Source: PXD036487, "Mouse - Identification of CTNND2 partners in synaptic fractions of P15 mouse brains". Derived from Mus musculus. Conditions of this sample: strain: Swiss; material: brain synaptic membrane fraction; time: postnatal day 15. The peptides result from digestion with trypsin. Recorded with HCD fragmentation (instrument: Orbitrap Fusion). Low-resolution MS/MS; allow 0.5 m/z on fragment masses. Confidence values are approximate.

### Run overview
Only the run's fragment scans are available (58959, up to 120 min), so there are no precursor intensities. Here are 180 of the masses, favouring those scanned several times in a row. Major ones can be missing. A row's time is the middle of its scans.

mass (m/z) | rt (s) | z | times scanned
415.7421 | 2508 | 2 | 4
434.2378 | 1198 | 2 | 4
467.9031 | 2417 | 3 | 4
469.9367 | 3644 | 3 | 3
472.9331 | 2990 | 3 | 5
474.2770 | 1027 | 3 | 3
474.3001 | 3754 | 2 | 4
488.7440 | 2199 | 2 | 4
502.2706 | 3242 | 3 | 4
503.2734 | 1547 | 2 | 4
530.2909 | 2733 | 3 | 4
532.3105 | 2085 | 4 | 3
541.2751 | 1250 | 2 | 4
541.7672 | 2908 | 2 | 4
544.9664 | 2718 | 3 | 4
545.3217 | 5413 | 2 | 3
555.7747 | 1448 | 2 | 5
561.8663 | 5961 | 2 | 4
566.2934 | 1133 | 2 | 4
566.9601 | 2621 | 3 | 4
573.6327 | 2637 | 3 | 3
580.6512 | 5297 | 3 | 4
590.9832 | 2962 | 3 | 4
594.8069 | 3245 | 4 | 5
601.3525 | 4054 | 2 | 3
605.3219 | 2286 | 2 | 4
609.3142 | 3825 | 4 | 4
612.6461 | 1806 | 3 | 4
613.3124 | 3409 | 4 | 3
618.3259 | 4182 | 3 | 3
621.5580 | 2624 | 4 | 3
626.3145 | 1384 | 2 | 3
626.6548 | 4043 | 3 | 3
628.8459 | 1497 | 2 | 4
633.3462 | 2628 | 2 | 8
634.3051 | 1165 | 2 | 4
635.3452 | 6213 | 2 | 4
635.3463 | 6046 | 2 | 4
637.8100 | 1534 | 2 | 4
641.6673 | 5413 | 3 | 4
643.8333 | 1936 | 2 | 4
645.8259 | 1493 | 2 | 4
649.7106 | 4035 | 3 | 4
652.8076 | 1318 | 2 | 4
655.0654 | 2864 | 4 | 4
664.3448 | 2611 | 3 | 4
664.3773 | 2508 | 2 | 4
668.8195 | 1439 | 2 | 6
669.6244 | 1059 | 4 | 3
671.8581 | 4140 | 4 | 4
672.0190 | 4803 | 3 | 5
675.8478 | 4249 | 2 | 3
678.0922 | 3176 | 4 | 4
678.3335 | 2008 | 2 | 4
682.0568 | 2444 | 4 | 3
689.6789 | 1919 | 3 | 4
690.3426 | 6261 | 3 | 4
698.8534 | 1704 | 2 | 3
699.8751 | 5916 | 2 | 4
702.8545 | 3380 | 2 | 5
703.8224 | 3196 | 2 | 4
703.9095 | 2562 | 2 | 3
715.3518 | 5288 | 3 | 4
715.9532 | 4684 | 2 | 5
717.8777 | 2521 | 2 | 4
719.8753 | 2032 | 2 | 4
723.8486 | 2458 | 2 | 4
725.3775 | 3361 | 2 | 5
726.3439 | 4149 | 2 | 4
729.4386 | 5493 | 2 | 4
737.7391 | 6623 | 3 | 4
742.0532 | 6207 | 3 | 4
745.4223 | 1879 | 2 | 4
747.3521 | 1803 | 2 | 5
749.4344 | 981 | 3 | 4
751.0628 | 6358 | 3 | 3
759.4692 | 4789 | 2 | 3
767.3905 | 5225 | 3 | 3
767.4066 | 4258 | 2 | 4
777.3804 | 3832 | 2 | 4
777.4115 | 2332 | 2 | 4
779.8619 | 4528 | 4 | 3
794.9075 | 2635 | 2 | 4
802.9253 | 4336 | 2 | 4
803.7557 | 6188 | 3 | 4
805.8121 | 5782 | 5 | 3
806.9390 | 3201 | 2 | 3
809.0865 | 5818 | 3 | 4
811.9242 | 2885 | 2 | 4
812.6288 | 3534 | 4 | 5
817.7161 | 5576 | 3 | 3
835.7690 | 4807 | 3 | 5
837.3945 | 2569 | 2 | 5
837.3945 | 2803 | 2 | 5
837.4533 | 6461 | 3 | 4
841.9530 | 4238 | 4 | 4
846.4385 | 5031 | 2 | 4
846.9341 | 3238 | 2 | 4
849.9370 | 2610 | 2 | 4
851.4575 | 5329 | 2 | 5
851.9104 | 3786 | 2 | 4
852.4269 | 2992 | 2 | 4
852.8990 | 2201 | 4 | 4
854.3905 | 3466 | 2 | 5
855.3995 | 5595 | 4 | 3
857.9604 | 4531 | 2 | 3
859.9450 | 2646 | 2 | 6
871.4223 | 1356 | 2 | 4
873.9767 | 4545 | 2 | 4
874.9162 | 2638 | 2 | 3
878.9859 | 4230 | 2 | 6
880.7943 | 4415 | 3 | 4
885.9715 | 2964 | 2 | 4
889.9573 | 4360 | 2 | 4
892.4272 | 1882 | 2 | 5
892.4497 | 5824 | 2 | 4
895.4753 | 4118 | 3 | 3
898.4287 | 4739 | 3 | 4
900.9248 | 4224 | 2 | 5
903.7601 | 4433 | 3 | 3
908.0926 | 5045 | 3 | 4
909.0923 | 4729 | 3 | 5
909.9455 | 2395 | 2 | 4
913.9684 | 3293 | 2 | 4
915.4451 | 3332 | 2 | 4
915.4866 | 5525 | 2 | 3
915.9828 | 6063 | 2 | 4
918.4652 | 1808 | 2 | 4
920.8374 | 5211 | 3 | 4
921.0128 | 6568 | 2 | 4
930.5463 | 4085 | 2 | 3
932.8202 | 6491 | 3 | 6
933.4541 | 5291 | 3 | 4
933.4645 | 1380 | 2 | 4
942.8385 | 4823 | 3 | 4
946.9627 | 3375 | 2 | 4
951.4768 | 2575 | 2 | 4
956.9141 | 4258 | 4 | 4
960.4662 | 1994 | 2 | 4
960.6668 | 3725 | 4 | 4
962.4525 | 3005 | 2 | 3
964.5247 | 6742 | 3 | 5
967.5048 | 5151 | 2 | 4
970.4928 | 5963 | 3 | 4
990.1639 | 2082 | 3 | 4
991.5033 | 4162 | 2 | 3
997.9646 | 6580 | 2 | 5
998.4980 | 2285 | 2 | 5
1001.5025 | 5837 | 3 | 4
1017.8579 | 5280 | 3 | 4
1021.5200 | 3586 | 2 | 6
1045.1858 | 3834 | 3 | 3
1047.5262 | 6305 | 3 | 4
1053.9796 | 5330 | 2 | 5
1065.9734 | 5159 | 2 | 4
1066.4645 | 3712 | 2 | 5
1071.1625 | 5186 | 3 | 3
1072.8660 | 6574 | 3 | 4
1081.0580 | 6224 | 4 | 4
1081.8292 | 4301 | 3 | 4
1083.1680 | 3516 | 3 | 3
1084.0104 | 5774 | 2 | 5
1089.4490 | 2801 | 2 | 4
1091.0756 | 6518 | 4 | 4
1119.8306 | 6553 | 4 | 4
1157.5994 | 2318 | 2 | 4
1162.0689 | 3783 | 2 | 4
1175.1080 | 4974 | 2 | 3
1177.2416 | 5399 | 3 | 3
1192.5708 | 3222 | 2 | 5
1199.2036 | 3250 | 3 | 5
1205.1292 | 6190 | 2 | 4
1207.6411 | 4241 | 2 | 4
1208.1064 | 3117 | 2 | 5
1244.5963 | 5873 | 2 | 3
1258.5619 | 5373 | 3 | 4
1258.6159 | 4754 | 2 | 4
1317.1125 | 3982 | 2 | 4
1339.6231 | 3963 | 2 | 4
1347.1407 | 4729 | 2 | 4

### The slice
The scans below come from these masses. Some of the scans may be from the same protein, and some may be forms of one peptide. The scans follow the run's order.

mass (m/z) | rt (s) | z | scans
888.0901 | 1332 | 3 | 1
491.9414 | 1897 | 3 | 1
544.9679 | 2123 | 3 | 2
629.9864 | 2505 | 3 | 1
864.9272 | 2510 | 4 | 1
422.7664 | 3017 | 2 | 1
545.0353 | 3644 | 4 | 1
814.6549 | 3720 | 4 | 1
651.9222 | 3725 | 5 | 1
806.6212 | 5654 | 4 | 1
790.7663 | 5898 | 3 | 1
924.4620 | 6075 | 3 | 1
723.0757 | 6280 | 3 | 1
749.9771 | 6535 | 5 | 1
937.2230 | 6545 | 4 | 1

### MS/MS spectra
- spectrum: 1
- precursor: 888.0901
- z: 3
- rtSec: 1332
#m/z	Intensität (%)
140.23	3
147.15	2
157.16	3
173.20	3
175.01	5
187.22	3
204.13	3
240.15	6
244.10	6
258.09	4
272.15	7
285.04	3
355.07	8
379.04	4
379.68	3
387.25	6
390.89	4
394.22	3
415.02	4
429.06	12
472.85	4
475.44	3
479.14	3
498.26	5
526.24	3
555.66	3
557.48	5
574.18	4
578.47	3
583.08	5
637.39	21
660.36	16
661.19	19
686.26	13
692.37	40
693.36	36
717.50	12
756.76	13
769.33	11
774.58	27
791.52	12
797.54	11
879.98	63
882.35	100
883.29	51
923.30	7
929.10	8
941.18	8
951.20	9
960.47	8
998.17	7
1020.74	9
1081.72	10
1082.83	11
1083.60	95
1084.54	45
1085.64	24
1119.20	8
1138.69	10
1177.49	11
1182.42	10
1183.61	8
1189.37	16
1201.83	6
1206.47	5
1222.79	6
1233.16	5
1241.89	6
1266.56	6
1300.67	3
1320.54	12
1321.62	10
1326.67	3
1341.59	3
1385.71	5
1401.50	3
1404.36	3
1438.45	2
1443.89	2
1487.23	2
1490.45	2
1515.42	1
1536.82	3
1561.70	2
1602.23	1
Top candidate: REPDSNGGGPTTTGGPPAGAEEAQRPR
Estimated confidence: fairly confident, 90%
Protein: Protein MTSS 1 (Mtss1, Q8R1S4)
Matched peaks: 479.14: y8++, 692.37: b15++, 756.76: y6, 882.35: precursor-H2O+++, 1189.37: y25++

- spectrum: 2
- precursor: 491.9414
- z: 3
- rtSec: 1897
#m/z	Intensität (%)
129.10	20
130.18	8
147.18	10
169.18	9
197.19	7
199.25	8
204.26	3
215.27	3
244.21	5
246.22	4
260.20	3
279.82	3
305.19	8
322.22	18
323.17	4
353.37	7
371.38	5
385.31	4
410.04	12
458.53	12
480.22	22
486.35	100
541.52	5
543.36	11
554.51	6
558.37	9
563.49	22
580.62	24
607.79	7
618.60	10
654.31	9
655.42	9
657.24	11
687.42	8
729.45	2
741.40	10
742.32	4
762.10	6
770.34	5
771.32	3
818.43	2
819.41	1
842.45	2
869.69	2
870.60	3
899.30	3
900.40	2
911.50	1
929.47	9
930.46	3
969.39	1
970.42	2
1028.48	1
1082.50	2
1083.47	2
Top candidate: QMERELEALKVK
Estimated confidence: confident, 99%
Protein: Serine/threonine-protein kinase MRCK beta (Cdc42bpb, Q7TT50)
Matched peaks: 129.10: y1-H2O, 147.18: y1, 244.21: y4++, 246.22: y2, 260.20: b2, 279.82: y5++, 385.31: b6-H2O++, 458.53: b7++, 486.35: precursor-H2O+++, 543.36: y9++, 558.37: y5, 607.79: y10++, 657.24: b5-NH3, 687.42: y6, 770.34: b6-NH3, 771.32: b6-NH3 iso1, 899.30: b7-NH3, 900.40: b7-NH3 iso1, 929.47: y8, 930.46: y8 iso1

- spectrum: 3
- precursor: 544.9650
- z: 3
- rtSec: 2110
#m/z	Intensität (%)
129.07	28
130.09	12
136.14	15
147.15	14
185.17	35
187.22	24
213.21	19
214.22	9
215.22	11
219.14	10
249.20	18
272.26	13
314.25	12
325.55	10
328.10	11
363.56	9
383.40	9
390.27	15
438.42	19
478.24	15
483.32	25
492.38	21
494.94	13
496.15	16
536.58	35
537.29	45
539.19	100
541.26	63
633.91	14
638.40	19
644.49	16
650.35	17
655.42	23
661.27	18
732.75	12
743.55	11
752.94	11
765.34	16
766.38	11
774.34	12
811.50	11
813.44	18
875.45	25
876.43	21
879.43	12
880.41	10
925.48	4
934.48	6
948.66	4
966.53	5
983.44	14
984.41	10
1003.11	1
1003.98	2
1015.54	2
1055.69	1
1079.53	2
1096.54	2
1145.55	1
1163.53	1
Top candidate: QLREQVNDLFSRK
Estimated confidence: confident, 99%
Protein: General transcription factor II-I (Gtf2i, Q9ESZ8) (or a close relative)
Matched peaks: 129.07: y1-H2O, 147.15: y1, 328.10: b5++, 383.40: y6++, 390.27: y3, 483.32: b8-H2O++, 492.38: b8++, 537.29: y4, 539.19: precursor-H2O+++, 638.40: b5-NH3, 650.35: y5, 655.42: b5, 752.94: y12++, 765.34: y6, 879.43: y7, 966.53: b8-NH3, 983.44: b8, 984.41: b8 iso1, 1096.54: b9

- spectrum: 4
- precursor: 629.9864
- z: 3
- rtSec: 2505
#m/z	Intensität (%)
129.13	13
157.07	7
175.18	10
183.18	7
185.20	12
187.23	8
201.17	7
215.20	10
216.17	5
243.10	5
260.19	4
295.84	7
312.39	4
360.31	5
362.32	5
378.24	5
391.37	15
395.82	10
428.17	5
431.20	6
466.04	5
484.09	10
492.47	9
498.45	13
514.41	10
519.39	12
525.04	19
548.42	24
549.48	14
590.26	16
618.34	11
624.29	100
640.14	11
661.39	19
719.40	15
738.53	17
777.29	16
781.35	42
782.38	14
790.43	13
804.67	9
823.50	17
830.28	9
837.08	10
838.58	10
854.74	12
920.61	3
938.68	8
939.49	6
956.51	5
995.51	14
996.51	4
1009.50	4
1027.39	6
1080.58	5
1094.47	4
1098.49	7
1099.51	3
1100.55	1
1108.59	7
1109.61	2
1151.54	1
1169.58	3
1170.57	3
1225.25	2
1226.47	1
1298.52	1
Top candidate: ELEARLEDAAAEASKER
Estimated confidence: confident, 99%
Protein: Serine/threonine-protein kinase MRCK beta (Cdc42bpb, Q7TT50)
Matched peaks: 157.07: y1-H2O, 175.18: y1, 215.20: a2, 243.10: b2, 260.19: y4++, 295.84: y5++, 360.31: y6++, 395.82: y7++, 431.20: y8++, 514.41: b9++, 519.39: y4, 590.26: y5, 624.29: precursor-H2O+++, 719.40: y6, 790.43: y7, 823.50: y15++ or b7-H2O, 956.51: b8, 1009.50: b9-H2O, 1027.39: b9, 1080.58: b10-H2O, 1098.49: b10, 1099.51: b10 iso1, 1169.58: b11, 1170.57: b11 iso1, 1298.52: b12

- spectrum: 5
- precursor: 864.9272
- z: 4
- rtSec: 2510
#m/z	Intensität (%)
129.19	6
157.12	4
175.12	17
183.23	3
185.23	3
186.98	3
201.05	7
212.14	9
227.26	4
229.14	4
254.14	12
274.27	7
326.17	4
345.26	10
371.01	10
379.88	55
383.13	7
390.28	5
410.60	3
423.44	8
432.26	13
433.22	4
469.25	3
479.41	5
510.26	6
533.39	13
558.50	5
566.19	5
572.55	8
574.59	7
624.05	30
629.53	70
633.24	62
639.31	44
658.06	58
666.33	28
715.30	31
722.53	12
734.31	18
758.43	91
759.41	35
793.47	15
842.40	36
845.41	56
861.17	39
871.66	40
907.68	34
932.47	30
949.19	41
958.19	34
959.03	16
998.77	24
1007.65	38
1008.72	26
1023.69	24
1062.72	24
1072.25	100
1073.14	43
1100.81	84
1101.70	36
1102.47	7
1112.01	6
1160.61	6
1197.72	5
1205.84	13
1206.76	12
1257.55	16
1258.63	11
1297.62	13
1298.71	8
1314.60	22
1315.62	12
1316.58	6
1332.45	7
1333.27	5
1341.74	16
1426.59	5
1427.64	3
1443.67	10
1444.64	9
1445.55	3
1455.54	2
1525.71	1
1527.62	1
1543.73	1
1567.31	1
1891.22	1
Top candidate: RPRS[Phospho]PGSNSKVPEIEVTVEGPNNSSPQTSAVR
Estimated confidence: tentative, 60%
Also possible: RPRSPGSNS[Phospho]KVPEIEVTVEGPNNSSPQTSAVR, doubtful, 20%; RPRSPGS[Phospho]NSKVPEIEVTVEGPNNSSPQTSAVR, doubtful, 15%
The doubt is over which residue is modified.
Protein: General transcription factor II-I (Gtf2i, Q9ESZ8)
Matched peaks for the leading candidate: 129.19: a1, 157.12: y1-H2O, 175.12: y1, 254.14: b2, 274.27: y2, 345.26: y3, 379.88: y7++, 423.44: y8++, 432.26: y4, 433.22: y4 iso1, 479.41: b4-H3PO4, 510.26: b9++, 533.39: y5, 624.05: b11++, 629.53: y12++, 633.24: b6-H3PO4 or b17-H2O+++, 658.06: y13++, 715.30: b19+++, 722.53: y14++, 734.31: b20+++, 758.43: y7, 759.41: y7 iso1, 793.47: b14++, 842.40: y24+++ or b23+++, 845.41: y8, 871.66: b24+++ or y17++, 907.68: b16++, 932.47: y9 or b8, 949.19: b17-H2O++, 958.19: b17++, 998.77: b18-H2O++, 1007.65: b18++, 1072.25: b19++, 1100.81: b20++, 1160.61: y11, 1205.84: b22++, 1257.55: y12, 1258.63: y12 iso1, 1297.62: y13-NH3 or b24-H2O++, 1314.60: y13, 1315.62: y13 iso1, 1426.59: y14-NH3, 1427.64: y14-NH3 iso1, 1443.67: y14, 1444.64: y14 iso1

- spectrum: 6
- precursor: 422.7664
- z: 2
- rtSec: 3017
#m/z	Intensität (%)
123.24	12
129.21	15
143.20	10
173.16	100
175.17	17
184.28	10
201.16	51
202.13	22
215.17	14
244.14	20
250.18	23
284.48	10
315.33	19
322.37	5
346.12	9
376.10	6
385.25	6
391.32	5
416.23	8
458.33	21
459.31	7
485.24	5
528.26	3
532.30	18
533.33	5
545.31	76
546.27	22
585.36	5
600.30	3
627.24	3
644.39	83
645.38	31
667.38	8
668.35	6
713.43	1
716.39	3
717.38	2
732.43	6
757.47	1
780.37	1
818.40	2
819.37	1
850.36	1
Top candidate: SLVSGLIR
Estimated confidence: fairly confident, 85%
Protein: Stalled ribosome sensor GCN1 (Gcn1, E9PVA8)
Matched peaks: 173.16: a2, 175.17: y1, 201.16: b2, 416.23: a5, 458.33: y4, 459.31: y4 iso1, 528.26: y5-NH3, 545.31: y5, 546.27: y5 iso1, 644.39: y6, 645.38: y6 iso1, 757.47: y7

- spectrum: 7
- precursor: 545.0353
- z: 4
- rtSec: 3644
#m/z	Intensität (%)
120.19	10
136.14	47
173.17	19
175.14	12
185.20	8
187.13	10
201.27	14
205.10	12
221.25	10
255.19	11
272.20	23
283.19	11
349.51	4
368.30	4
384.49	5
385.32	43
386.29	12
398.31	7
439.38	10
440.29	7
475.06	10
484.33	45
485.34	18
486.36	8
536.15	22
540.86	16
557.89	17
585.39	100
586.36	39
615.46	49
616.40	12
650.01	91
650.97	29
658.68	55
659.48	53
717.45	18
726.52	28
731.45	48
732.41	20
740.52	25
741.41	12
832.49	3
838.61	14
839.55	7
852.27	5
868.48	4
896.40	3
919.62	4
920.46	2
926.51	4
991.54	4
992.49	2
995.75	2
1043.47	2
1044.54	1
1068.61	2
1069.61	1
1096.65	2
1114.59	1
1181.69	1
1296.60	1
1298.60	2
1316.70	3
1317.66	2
Top candidate: MVVRGDHTFADSYITVLPR
Estimated confidence: confident, 99%
Protein: Membrane-associated phosphatidylinositol transfer protein 2 (Pitpnm2, Q6ZPQ6)
Matched peaks: 120.19: imm. F, 136.14: imm. Y, 175.14: y1, 255.19: y2-NH3, 272.20: y2, 368.30: y3-NH3, 385.32: y3, 386.29: y3 iso1, 398.31: b7++, 475.06: y8++, 484.33: y4, 485.34: y4 iso1, 540.86: precursor-H2O++++, 557.89: b10++, 585.39: y5, 586.36: y5 iso1, 615.46: b11++, 650.01: y17+++ or b12-H2O++, 658.68: b12++, 731.45: b13-H2O++, 740.52: b13++, 838.61: b15-H2O++, 868.48: a8, 896.40: b8, 1043.47: b9, 1044.54: b9 iso1, 1096.65: b10-H2O, 1114.59: b10, 1298.60: b12-H2O, 1316.70: b12, 1317.66: b12 iso1

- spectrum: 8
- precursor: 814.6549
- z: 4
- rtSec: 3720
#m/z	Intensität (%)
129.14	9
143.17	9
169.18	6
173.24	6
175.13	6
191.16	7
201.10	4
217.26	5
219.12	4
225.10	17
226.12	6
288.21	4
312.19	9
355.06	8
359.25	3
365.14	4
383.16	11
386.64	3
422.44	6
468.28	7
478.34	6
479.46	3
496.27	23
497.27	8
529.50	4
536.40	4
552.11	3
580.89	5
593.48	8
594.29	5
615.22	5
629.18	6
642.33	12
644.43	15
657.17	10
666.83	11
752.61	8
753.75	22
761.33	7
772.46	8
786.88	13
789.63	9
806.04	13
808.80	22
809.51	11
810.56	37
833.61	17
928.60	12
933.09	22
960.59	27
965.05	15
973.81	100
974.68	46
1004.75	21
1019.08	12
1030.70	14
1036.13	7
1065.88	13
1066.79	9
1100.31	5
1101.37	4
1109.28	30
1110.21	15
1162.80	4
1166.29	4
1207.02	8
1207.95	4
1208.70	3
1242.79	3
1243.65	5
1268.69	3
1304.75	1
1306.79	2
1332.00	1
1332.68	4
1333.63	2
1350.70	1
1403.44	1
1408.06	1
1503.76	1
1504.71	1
Top candidate: IMNHEERFQFPSHVTDVSEEAKDLIQR
Estimated confidence: confident, 99%
Protein: Serine/threonine-protein kinase MRCK beta (Cdc42bpb, Q7TT50)
Matched peaks: 175.13: y1, 217.26: a2, 359.25: b3, 386.64: y6++, 422.44: y7++, 468.28: a4, 496.27: b4, 497.27: b4 iso1, 580.89: y15+++, 593.48: b9++, 642.33: y17+++, 644.43: y5, 657.17: b16+++, 666.83: b10++, 752.61: y13++, 772.46: y6, 810.56: precursor-H2O++++, 1004.75: y25+++, 1036.13: y18++, 1100.31: y19++, 1207.02: b20++, 1332.68: b10, 1333.63: b10 iso1, 1503.76: y13, 1504.71: y13 iso1

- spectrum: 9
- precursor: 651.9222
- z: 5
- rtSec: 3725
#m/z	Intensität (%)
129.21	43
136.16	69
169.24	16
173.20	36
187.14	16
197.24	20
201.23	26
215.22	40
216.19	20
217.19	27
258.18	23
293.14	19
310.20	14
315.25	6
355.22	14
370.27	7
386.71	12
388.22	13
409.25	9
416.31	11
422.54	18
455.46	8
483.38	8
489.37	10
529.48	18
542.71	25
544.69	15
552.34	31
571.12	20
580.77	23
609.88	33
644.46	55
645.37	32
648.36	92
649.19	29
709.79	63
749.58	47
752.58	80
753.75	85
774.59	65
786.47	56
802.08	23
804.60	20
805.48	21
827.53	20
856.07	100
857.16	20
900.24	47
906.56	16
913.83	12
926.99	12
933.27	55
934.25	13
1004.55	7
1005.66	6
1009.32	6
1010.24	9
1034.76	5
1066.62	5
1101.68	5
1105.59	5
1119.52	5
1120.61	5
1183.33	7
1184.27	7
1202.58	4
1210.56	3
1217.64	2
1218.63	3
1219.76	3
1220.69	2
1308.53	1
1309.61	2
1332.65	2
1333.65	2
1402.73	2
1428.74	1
Same neutral mass as scan 8, at another charge and at about the same time. Recurring here: that scan's b10, y5, y6++, y7++, y13++, y15+++ and y25+++.
Top candidate: IMNHEERFQFPSHVTDVSEEAKDLIQR
Estimated confidence: confident, 99%
Protein: Serine/threonine-protein kinase MRCK beta (Cdc42bpb, Q7TT50)
Matched peaks: 217.19: a2, 386.71: y6++, 416.31: y3, 422.54: y7++, 529.48: y4 or b8++, 552.34: b13+++, 580.77: y15+++, 609.88: y16+++, 644.46: y5, 648.36: precursor-H2O^5, 752.58: y13++, 802.08: y14++, 827.53: b13++, 913.83: y16++, 1004.55: y25+++, 1034.76: b17++, 1101.68: y9, 1332.65: b10, 1402.73: y12

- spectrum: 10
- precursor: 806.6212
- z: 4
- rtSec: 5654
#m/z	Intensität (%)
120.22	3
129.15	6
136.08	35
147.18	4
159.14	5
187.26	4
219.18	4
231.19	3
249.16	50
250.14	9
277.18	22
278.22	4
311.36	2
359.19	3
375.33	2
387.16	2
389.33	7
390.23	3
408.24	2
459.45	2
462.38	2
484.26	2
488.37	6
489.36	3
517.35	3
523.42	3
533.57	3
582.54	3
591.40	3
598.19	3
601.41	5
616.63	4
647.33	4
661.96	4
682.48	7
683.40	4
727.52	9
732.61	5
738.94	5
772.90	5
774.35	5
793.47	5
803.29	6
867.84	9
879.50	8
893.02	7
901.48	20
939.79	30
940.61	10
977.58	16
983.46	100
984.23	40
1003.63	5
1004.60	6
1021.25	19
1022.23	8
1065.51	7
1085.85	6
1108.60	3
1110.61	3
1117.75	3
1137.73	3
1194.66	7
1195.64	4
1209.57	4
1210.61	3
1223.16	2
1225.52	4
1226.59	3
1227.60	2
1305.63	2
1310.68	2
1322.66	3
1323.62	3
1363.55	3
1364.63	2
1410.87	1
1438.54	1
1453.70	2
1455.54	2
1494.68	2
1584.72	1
Top candidate: YLMDTGRNTEEEEAMMQEWFMLVNKK
Estimated confidence: confident, 99%
Protein: EH domain-binding protein 1 (Ehbp1, Q69ZW3)
Matched peaks: 120.22: imm. F, 129.15: y1-H2O, 136.08: imm. Y, 147.18: y1, 159.14: imm. W, 249.16: a2, 277.18: b2, 389.33: y3, 408.24: b3, 488.37: y4, 489.36: y4 iso1, 591.40: b10++, 601.41: y5, 661.96: y10++, 727.52: y11++, 732.61: y6, 867.84: y21+++, 879.50: y7, 893.02: y14++, 901.48: y22+++, 939.79: y23+++, 977.58: y24-NH3+++ or y24-H2O+++, 983.46: y24+++, 1065.51: y8, 1194.66: y9, 1195.64: y9 iso1, 1310.68: b11, 1322.66: y10, 1323.62: y10 iso1

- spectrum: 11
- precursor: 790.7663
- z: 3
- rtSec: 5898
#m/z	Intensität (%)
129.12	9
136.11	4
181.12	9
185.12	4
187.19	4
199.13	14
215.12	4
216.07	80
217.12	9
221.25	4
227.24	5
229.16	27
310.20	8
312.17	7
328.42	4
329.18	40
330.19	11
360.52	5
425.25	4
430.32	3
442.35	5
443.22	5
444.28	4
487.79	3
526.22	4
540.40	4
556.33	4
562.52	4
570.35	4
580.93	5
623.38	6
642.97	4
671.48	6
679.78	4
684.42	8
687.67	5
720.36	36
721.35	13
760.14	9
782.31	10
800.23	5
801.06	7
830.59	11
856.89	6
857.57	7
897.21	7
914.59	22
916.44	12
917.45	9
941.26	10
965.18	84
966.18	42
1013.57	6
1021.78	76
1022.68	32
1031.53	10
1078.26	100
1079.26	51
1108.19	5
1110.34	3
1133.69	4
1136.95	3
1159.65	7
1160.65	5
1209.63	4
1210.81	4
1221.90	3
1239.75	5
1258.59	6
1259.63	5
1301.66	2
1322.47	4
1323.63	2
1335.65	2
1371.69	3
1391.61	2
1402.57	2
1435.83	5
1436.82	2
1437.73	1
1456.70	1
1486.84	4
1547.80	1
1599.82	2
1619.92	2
Top candidate: SQLITDIIDIVKDPVPPSEYK
Estimated confidence: confident, 99%
Protein: Membrane-associated phosphatidylinositol transfer protein 2 (Pitpnm2, Q6ZPQ6)
Matched peaks: 129.12: y1-H2O, 136.11: imm. Y, 199.13: b2-NH3, 216.07: b2, 310.20: y2, 329.18: b3, 425.25: b4-NH3, 442.35: b4, 526.22: y4, 623.38: y5, 720.36: y6, 721.35: y6 iso1, 856.89: y15++, 914.59: y16++, 916.44: y8, 917.45: y8 iso1, 965.18: y17++, 1021.78: y18++, 1031.53: y9, 1078.26: y19++, 1159.65: y10, 1160.65: y10 iso1, 1258.59: y11, 1259.63: y11 iso1, 1371.69: y12, 1486.84: y13, 1599.82: y14

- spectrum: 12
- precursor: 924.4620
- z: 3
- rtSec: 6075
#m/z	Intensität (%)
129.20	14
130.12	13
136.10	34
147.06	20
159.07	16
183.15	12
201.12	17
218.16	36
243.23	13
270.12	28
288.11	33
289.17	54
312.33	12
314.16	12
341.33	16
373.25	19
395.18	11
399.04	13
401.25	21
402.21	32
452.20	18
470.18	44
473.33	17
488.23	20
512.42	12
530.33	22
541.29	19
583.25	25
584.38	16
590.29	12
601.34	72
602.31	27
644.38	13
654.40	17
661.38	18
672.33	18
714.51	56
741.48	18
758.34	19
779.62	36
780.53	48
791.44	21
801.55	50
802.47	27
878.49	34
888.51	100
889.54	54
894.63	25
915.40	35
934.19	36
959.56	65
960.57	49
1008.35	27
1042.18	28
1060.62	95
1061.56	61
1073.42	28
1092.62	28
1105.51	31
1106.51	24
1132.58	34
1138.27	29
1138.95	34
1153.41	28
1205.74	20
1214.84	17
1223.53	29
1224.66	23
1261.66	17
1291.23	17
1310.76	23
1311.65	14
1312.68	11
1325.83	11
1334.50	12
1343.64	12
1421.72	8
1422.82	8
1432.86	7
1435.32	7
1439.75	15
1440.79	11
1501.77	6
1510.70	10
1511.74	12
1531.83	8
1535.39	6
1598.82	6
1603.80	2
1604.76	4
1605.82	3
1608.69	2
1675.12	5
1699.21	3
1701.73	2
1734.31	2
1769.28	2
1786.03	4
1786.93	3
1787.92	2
Top candidate: ASEISIASQVSGMAESYTASSIAQIAAK
Estimated confidence: confident, 99%
Protein: a variant or close relative of Membrane-associated phosphatidylinositol transfer protein 2 (Pitpnm2, Q6ZPQ6)
Matched peaks: 136.10: imm. Y, 147.06: y1, 159.07: b2, 201.12: y2-NH3 or b4++, 218.16: y2, 270.12: b3-H2O, 288.11: b3, 289.17: y3, 373.25: a4, 401.25: b4, 402.21: y4, 470.18: b5-H2O, 488.23: b5, 512.42: y5-H2O, 530.33: y5, 583.25: b6-H2O or y6-H2O, 601.34: y6 or b6, 644.38: a7, 654.40: b7-H2O, 672.33: b7, 714.51: y7, 741.48: b8-H2O, 801.55: y8, 802.47: y8 iso1, 888.51: y9, 889.54: y9 iso1, 959.56: y10, 960.57: y10 iso1, 1060.62: y11, 1061.56: y11 iso1, 1073.42: b11, 1205.74: y12-H2O, 1223.53: y12, 1224.66: y12 iso1, 1261.66: b13, 1310.76: y13, 1311.65: y13 iso1, 1421.72: y14-H2O, 1439.75: y14, 1440.79: y14 iso1, 1510.70: y15, 1511.74: y15 iso1, 1786.03: y18, 1786.93: y18 iso1

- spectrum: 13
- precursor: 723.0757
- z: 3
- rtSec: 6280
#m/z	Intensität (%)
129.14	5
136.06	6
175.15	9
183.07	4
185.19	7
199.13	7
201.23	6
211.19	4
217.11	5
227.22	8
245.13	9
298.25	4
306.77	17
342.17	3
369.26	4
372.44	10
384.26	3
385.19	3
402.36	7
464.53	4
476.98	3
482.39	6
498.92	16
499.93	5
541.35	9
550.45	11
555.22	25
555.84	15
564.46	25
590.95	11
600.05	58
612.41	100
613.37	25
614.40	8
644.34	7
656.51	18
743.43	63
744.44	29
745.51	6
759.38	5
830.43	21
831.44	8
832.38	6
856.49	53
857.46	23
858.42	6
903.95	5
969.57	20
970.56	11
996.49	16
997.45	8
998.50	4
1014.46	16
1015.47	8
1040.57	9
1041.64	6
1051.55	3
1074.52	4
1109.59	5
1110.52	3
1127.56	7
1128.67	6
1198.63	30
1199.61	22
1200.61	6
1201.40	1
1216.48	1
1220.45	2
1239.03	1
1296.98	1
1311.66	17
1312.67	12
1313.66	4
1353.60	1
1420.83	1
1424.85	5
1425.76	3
Top candidate: FVHFIDAPSLALIMPIVQR
Estimated confidence: confident, 99%
Protein: Stalled ribosome sensor GCN1 (Gcn1, E9PVA8)
Matched peaks: 175.15: y1, 306.77: y5++, 372.44: y6++, 402.36: y3, 498.92: b9-H2O++, 555.22: b10-H2O++, 564.46: b10++, 590.95: b11-H2O++, 600.05: b11++, 612.41: y5, 613.37: y5 iso1, 644.34: b5, 656.51: b12++, 743.43: y6, 744.44: y6 iso1, 759.38: b6, 830.43: b7, 831.44: b7 iso1, 856.49: y7, 857.46: y7 iso1, 969.57: y8, 970.56: y8 iso1, 996.49: b9-H2O, 997.45: b9-H2O iso1, 1014.46: b9, 1015.47: b9 iso1, 1040.57: y9, 1041.64: y9 iso1, 1109.59: b10-H2O, 1110.52: b10-H2O iso1, 1127.56: b10, 1128.67: b10 iso1, 1198.63: b11, 1199.61: b11 iso1, 1311.66: b12, 1312.67: b12 iso1, 1424.85: b13, 1425.76: b13 iso1

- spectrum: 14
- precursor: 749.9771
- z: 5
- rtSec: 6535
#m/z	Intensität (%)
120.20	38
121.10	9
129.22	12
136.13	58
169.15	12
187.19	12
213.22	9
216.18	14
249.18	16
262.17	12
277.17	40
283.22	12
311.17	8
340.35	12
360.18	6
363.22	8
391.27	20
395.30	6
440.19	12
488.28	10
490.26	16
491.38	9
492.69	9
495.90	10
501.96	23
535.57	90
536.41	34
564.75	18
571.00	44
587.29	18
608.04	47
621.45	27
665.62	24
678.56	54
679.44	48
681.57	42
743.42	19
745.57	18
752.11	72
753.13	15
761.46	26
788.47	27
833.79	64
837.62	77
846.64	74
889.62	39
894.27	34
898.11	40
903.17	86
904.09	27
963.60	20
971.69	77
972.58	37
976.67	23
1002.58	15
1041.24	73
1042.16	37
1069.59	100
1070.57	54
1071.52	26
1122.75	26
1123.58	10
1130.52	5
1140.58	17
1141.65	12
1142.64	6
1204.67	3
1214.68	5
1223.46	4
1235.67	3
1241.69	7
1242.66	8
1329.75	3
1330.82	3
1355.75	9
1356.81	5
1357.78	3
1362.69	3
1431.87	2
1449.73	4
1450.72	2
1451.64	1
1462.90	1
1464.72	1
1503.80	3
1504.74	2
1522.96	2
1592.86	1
Top candidate: FRADTGLKLPDFQDSIFEYFNTAPLAHDLTFR
Estimated confidence: confident, 99%
Protein: Serine/threonine-protein kinase MRCK beta (Cdc42bpb, Q7TT50)
Matched peaks: 120.20: imm. F, 136.13: imm. Y, 490.26: b4, 501.96: b9++, 535.57: y9++, 536.41: y4, 571.00: y10++, 608.04: b11++, 621.45: y11++, 678.56: y12++, 681.57: b12++, 743.42: b7-H2O, 745.57: b13++, 752.11: y13++, 761.46: b7, 788.47: y6, 846.64: b15++, 889.62: b8, 898.11: y15++, 903.17: b16++, 971.69: y16++, 972.58: y8, 976.67: b17++, 1002.58: b9, 1041.24: b18++, 1069.59: y9, 1070.57: y9 iso1, 1122.75: b19++, 1140.58: y10, 1141.65: y10 iso1, 1214.68: b11, 1241.69: y11, 1355.75: y12, 1356.81: y12 iso1

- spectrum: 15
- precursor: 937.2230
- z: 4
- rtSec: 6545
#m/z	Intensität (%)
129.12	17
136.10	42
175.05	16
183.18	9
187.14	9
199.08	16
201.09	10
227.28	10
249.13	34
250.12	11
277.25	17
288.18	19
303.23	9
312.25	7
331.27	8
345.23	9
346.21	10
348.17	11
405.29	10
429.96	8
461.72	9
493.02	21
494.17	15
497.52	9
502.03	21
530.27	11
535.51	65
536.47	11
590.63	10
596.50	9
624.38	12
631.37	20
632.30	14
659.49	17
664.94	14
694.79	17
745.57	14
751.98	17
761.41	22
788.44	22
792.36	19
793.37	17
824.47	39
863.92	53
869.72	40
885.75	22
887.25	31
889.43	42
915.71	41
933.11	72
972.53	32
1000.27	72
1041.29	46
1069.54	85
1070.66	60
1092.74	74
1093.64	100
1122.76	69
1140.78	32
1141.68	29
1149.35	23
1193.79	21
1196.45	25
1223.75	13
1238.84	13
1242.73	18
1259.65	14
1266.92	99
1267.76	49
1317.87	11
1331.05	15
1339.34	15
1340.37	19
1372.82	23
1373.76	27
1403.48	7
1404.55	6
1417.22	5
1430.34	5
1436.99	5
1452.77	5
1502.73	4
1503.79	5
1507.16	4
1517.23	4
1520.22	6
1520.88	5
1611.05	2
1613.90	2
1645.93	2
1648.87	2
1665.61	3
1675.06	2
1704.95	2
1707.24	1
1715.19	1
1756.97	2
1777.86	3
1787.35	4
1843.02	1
The same neutral mass as scan 14, at another charge and at about the same time. Recurring here: that scan's b18++, b19++, y6, y8, y9, y9++, y10 and y13++.
Top candidate: FRADTGLKLPDFQDSIFEYFNTAPLAHDLTFR
Estimated confidence: fairly confident, 90%
Protein: Serine/threonine-protein kinase MRCK beta (Cdc42bpb, Q7TT50)
Matched peaks: 136.10: imm. Y, 175.05: y1, 405.29: y3-H2O, 502.03: b9++, 535.51: y9++, 631.37: b6-NH3, 745.57: b13++, 751.98: y13++, 761.41: b7, 788.44: y6, 869.72: b22+++, 889.43: b8, 915.71: y23+++, 972.53: y8, 1041.29: b18++, 1069.54: y9, 1070.66: y9 iso1, 1122.76: b19++, 1140.78: y10, 1196.45: b20++ or b11-H2O, 1223.75: y11-H2O, 1266.92: y21++, 1339.34: b23++, 1372.82: y23++, 1502.73: y13, 1648.87: y14-NH3, 1665.61: y14

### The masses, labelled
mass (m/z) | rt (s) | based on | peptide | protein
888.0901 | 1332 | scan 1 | REPDSNGGGPTTTGGPPAGAEEAQRPR | Mtss1
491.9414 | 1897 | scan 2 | QMERELEALKVK | Cdc42bpb
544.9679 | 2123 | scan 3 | QLREQVNDLFSRK | Gtf2i (or a close relative)
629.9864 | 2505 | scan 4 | ELEARLEDAAAEASKER | Cdc42bpb
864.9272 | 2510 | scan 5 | RPRS[Phospho]PGSNSKVPEIEVTVEGPNNSSPQTSAVR (site uncertain) | Gtf2i
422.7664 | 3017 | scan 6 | SLVSGLIR | Gcn1
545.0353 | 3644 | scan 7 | MVVRGDHTFADSYITVLPR | Pitpnm2
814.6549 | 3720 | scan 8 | IMNHEERFQFPSHVTDVSEEAKDLIQR | Cdc42bpb
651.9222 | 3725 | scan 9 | IMNHEERFQFPSHVTDVSEEAKDLIQR | Cdc42bpb
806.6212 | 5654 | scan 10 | YLMDTGRNTEEEEAMMQEWFMLVNKK | Ehbp1
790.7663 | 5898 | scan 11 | SQLITDIIDIVKDPVPPSEYK | Pitpnm2
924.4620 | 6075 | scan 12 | ASEISIASQVSGMAESYTASSIAQIAAK | a variant or close relative of Pitpnm2
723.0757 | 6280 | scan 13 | FVHFIDAPSLALIMPIVQR | Gcn1
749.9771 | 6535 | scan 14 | FRADTGLKLPDFQDSIFEYFNTAPLAHDLTFR | Cdc42bpb
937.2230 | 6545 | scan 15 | FRADTGLKLPDFQDSIFEYFNTAPLAHDLTFR | Cdc42bpb

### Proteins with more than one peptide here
- Scans 2, 4, 8, 9, 14 and 15: 4 peptides of Serine/threonine-protein kinase MRCK beta (Cdc42bpb, Q7TT50). These scans cover residues 293-319, 628-644, 656-667 and 936-967 of its 1713 residues.
- Scans 3 and 5: 2 peptides of General transcription factor II-I (Gtf2i, Q9ESZ8). These scans cover residues 671-702 and 867-879 of its 998 residues. 1 of the peptides could also come from a close relative.
- Scans 6 and 13: 2 peptides of Stalled ribosome sensor GCN1 (Gcn1, E9PVA8). These scans cover residues 1604-1622 and 2192-2199 of its 2671 residues.
- Scans 7, 11 and 12: 3 peptides of Membrane-associated phosphatidylinositol transfer protein 2 (Pitpnm2, Q6ZPQ6) or of its close relatives.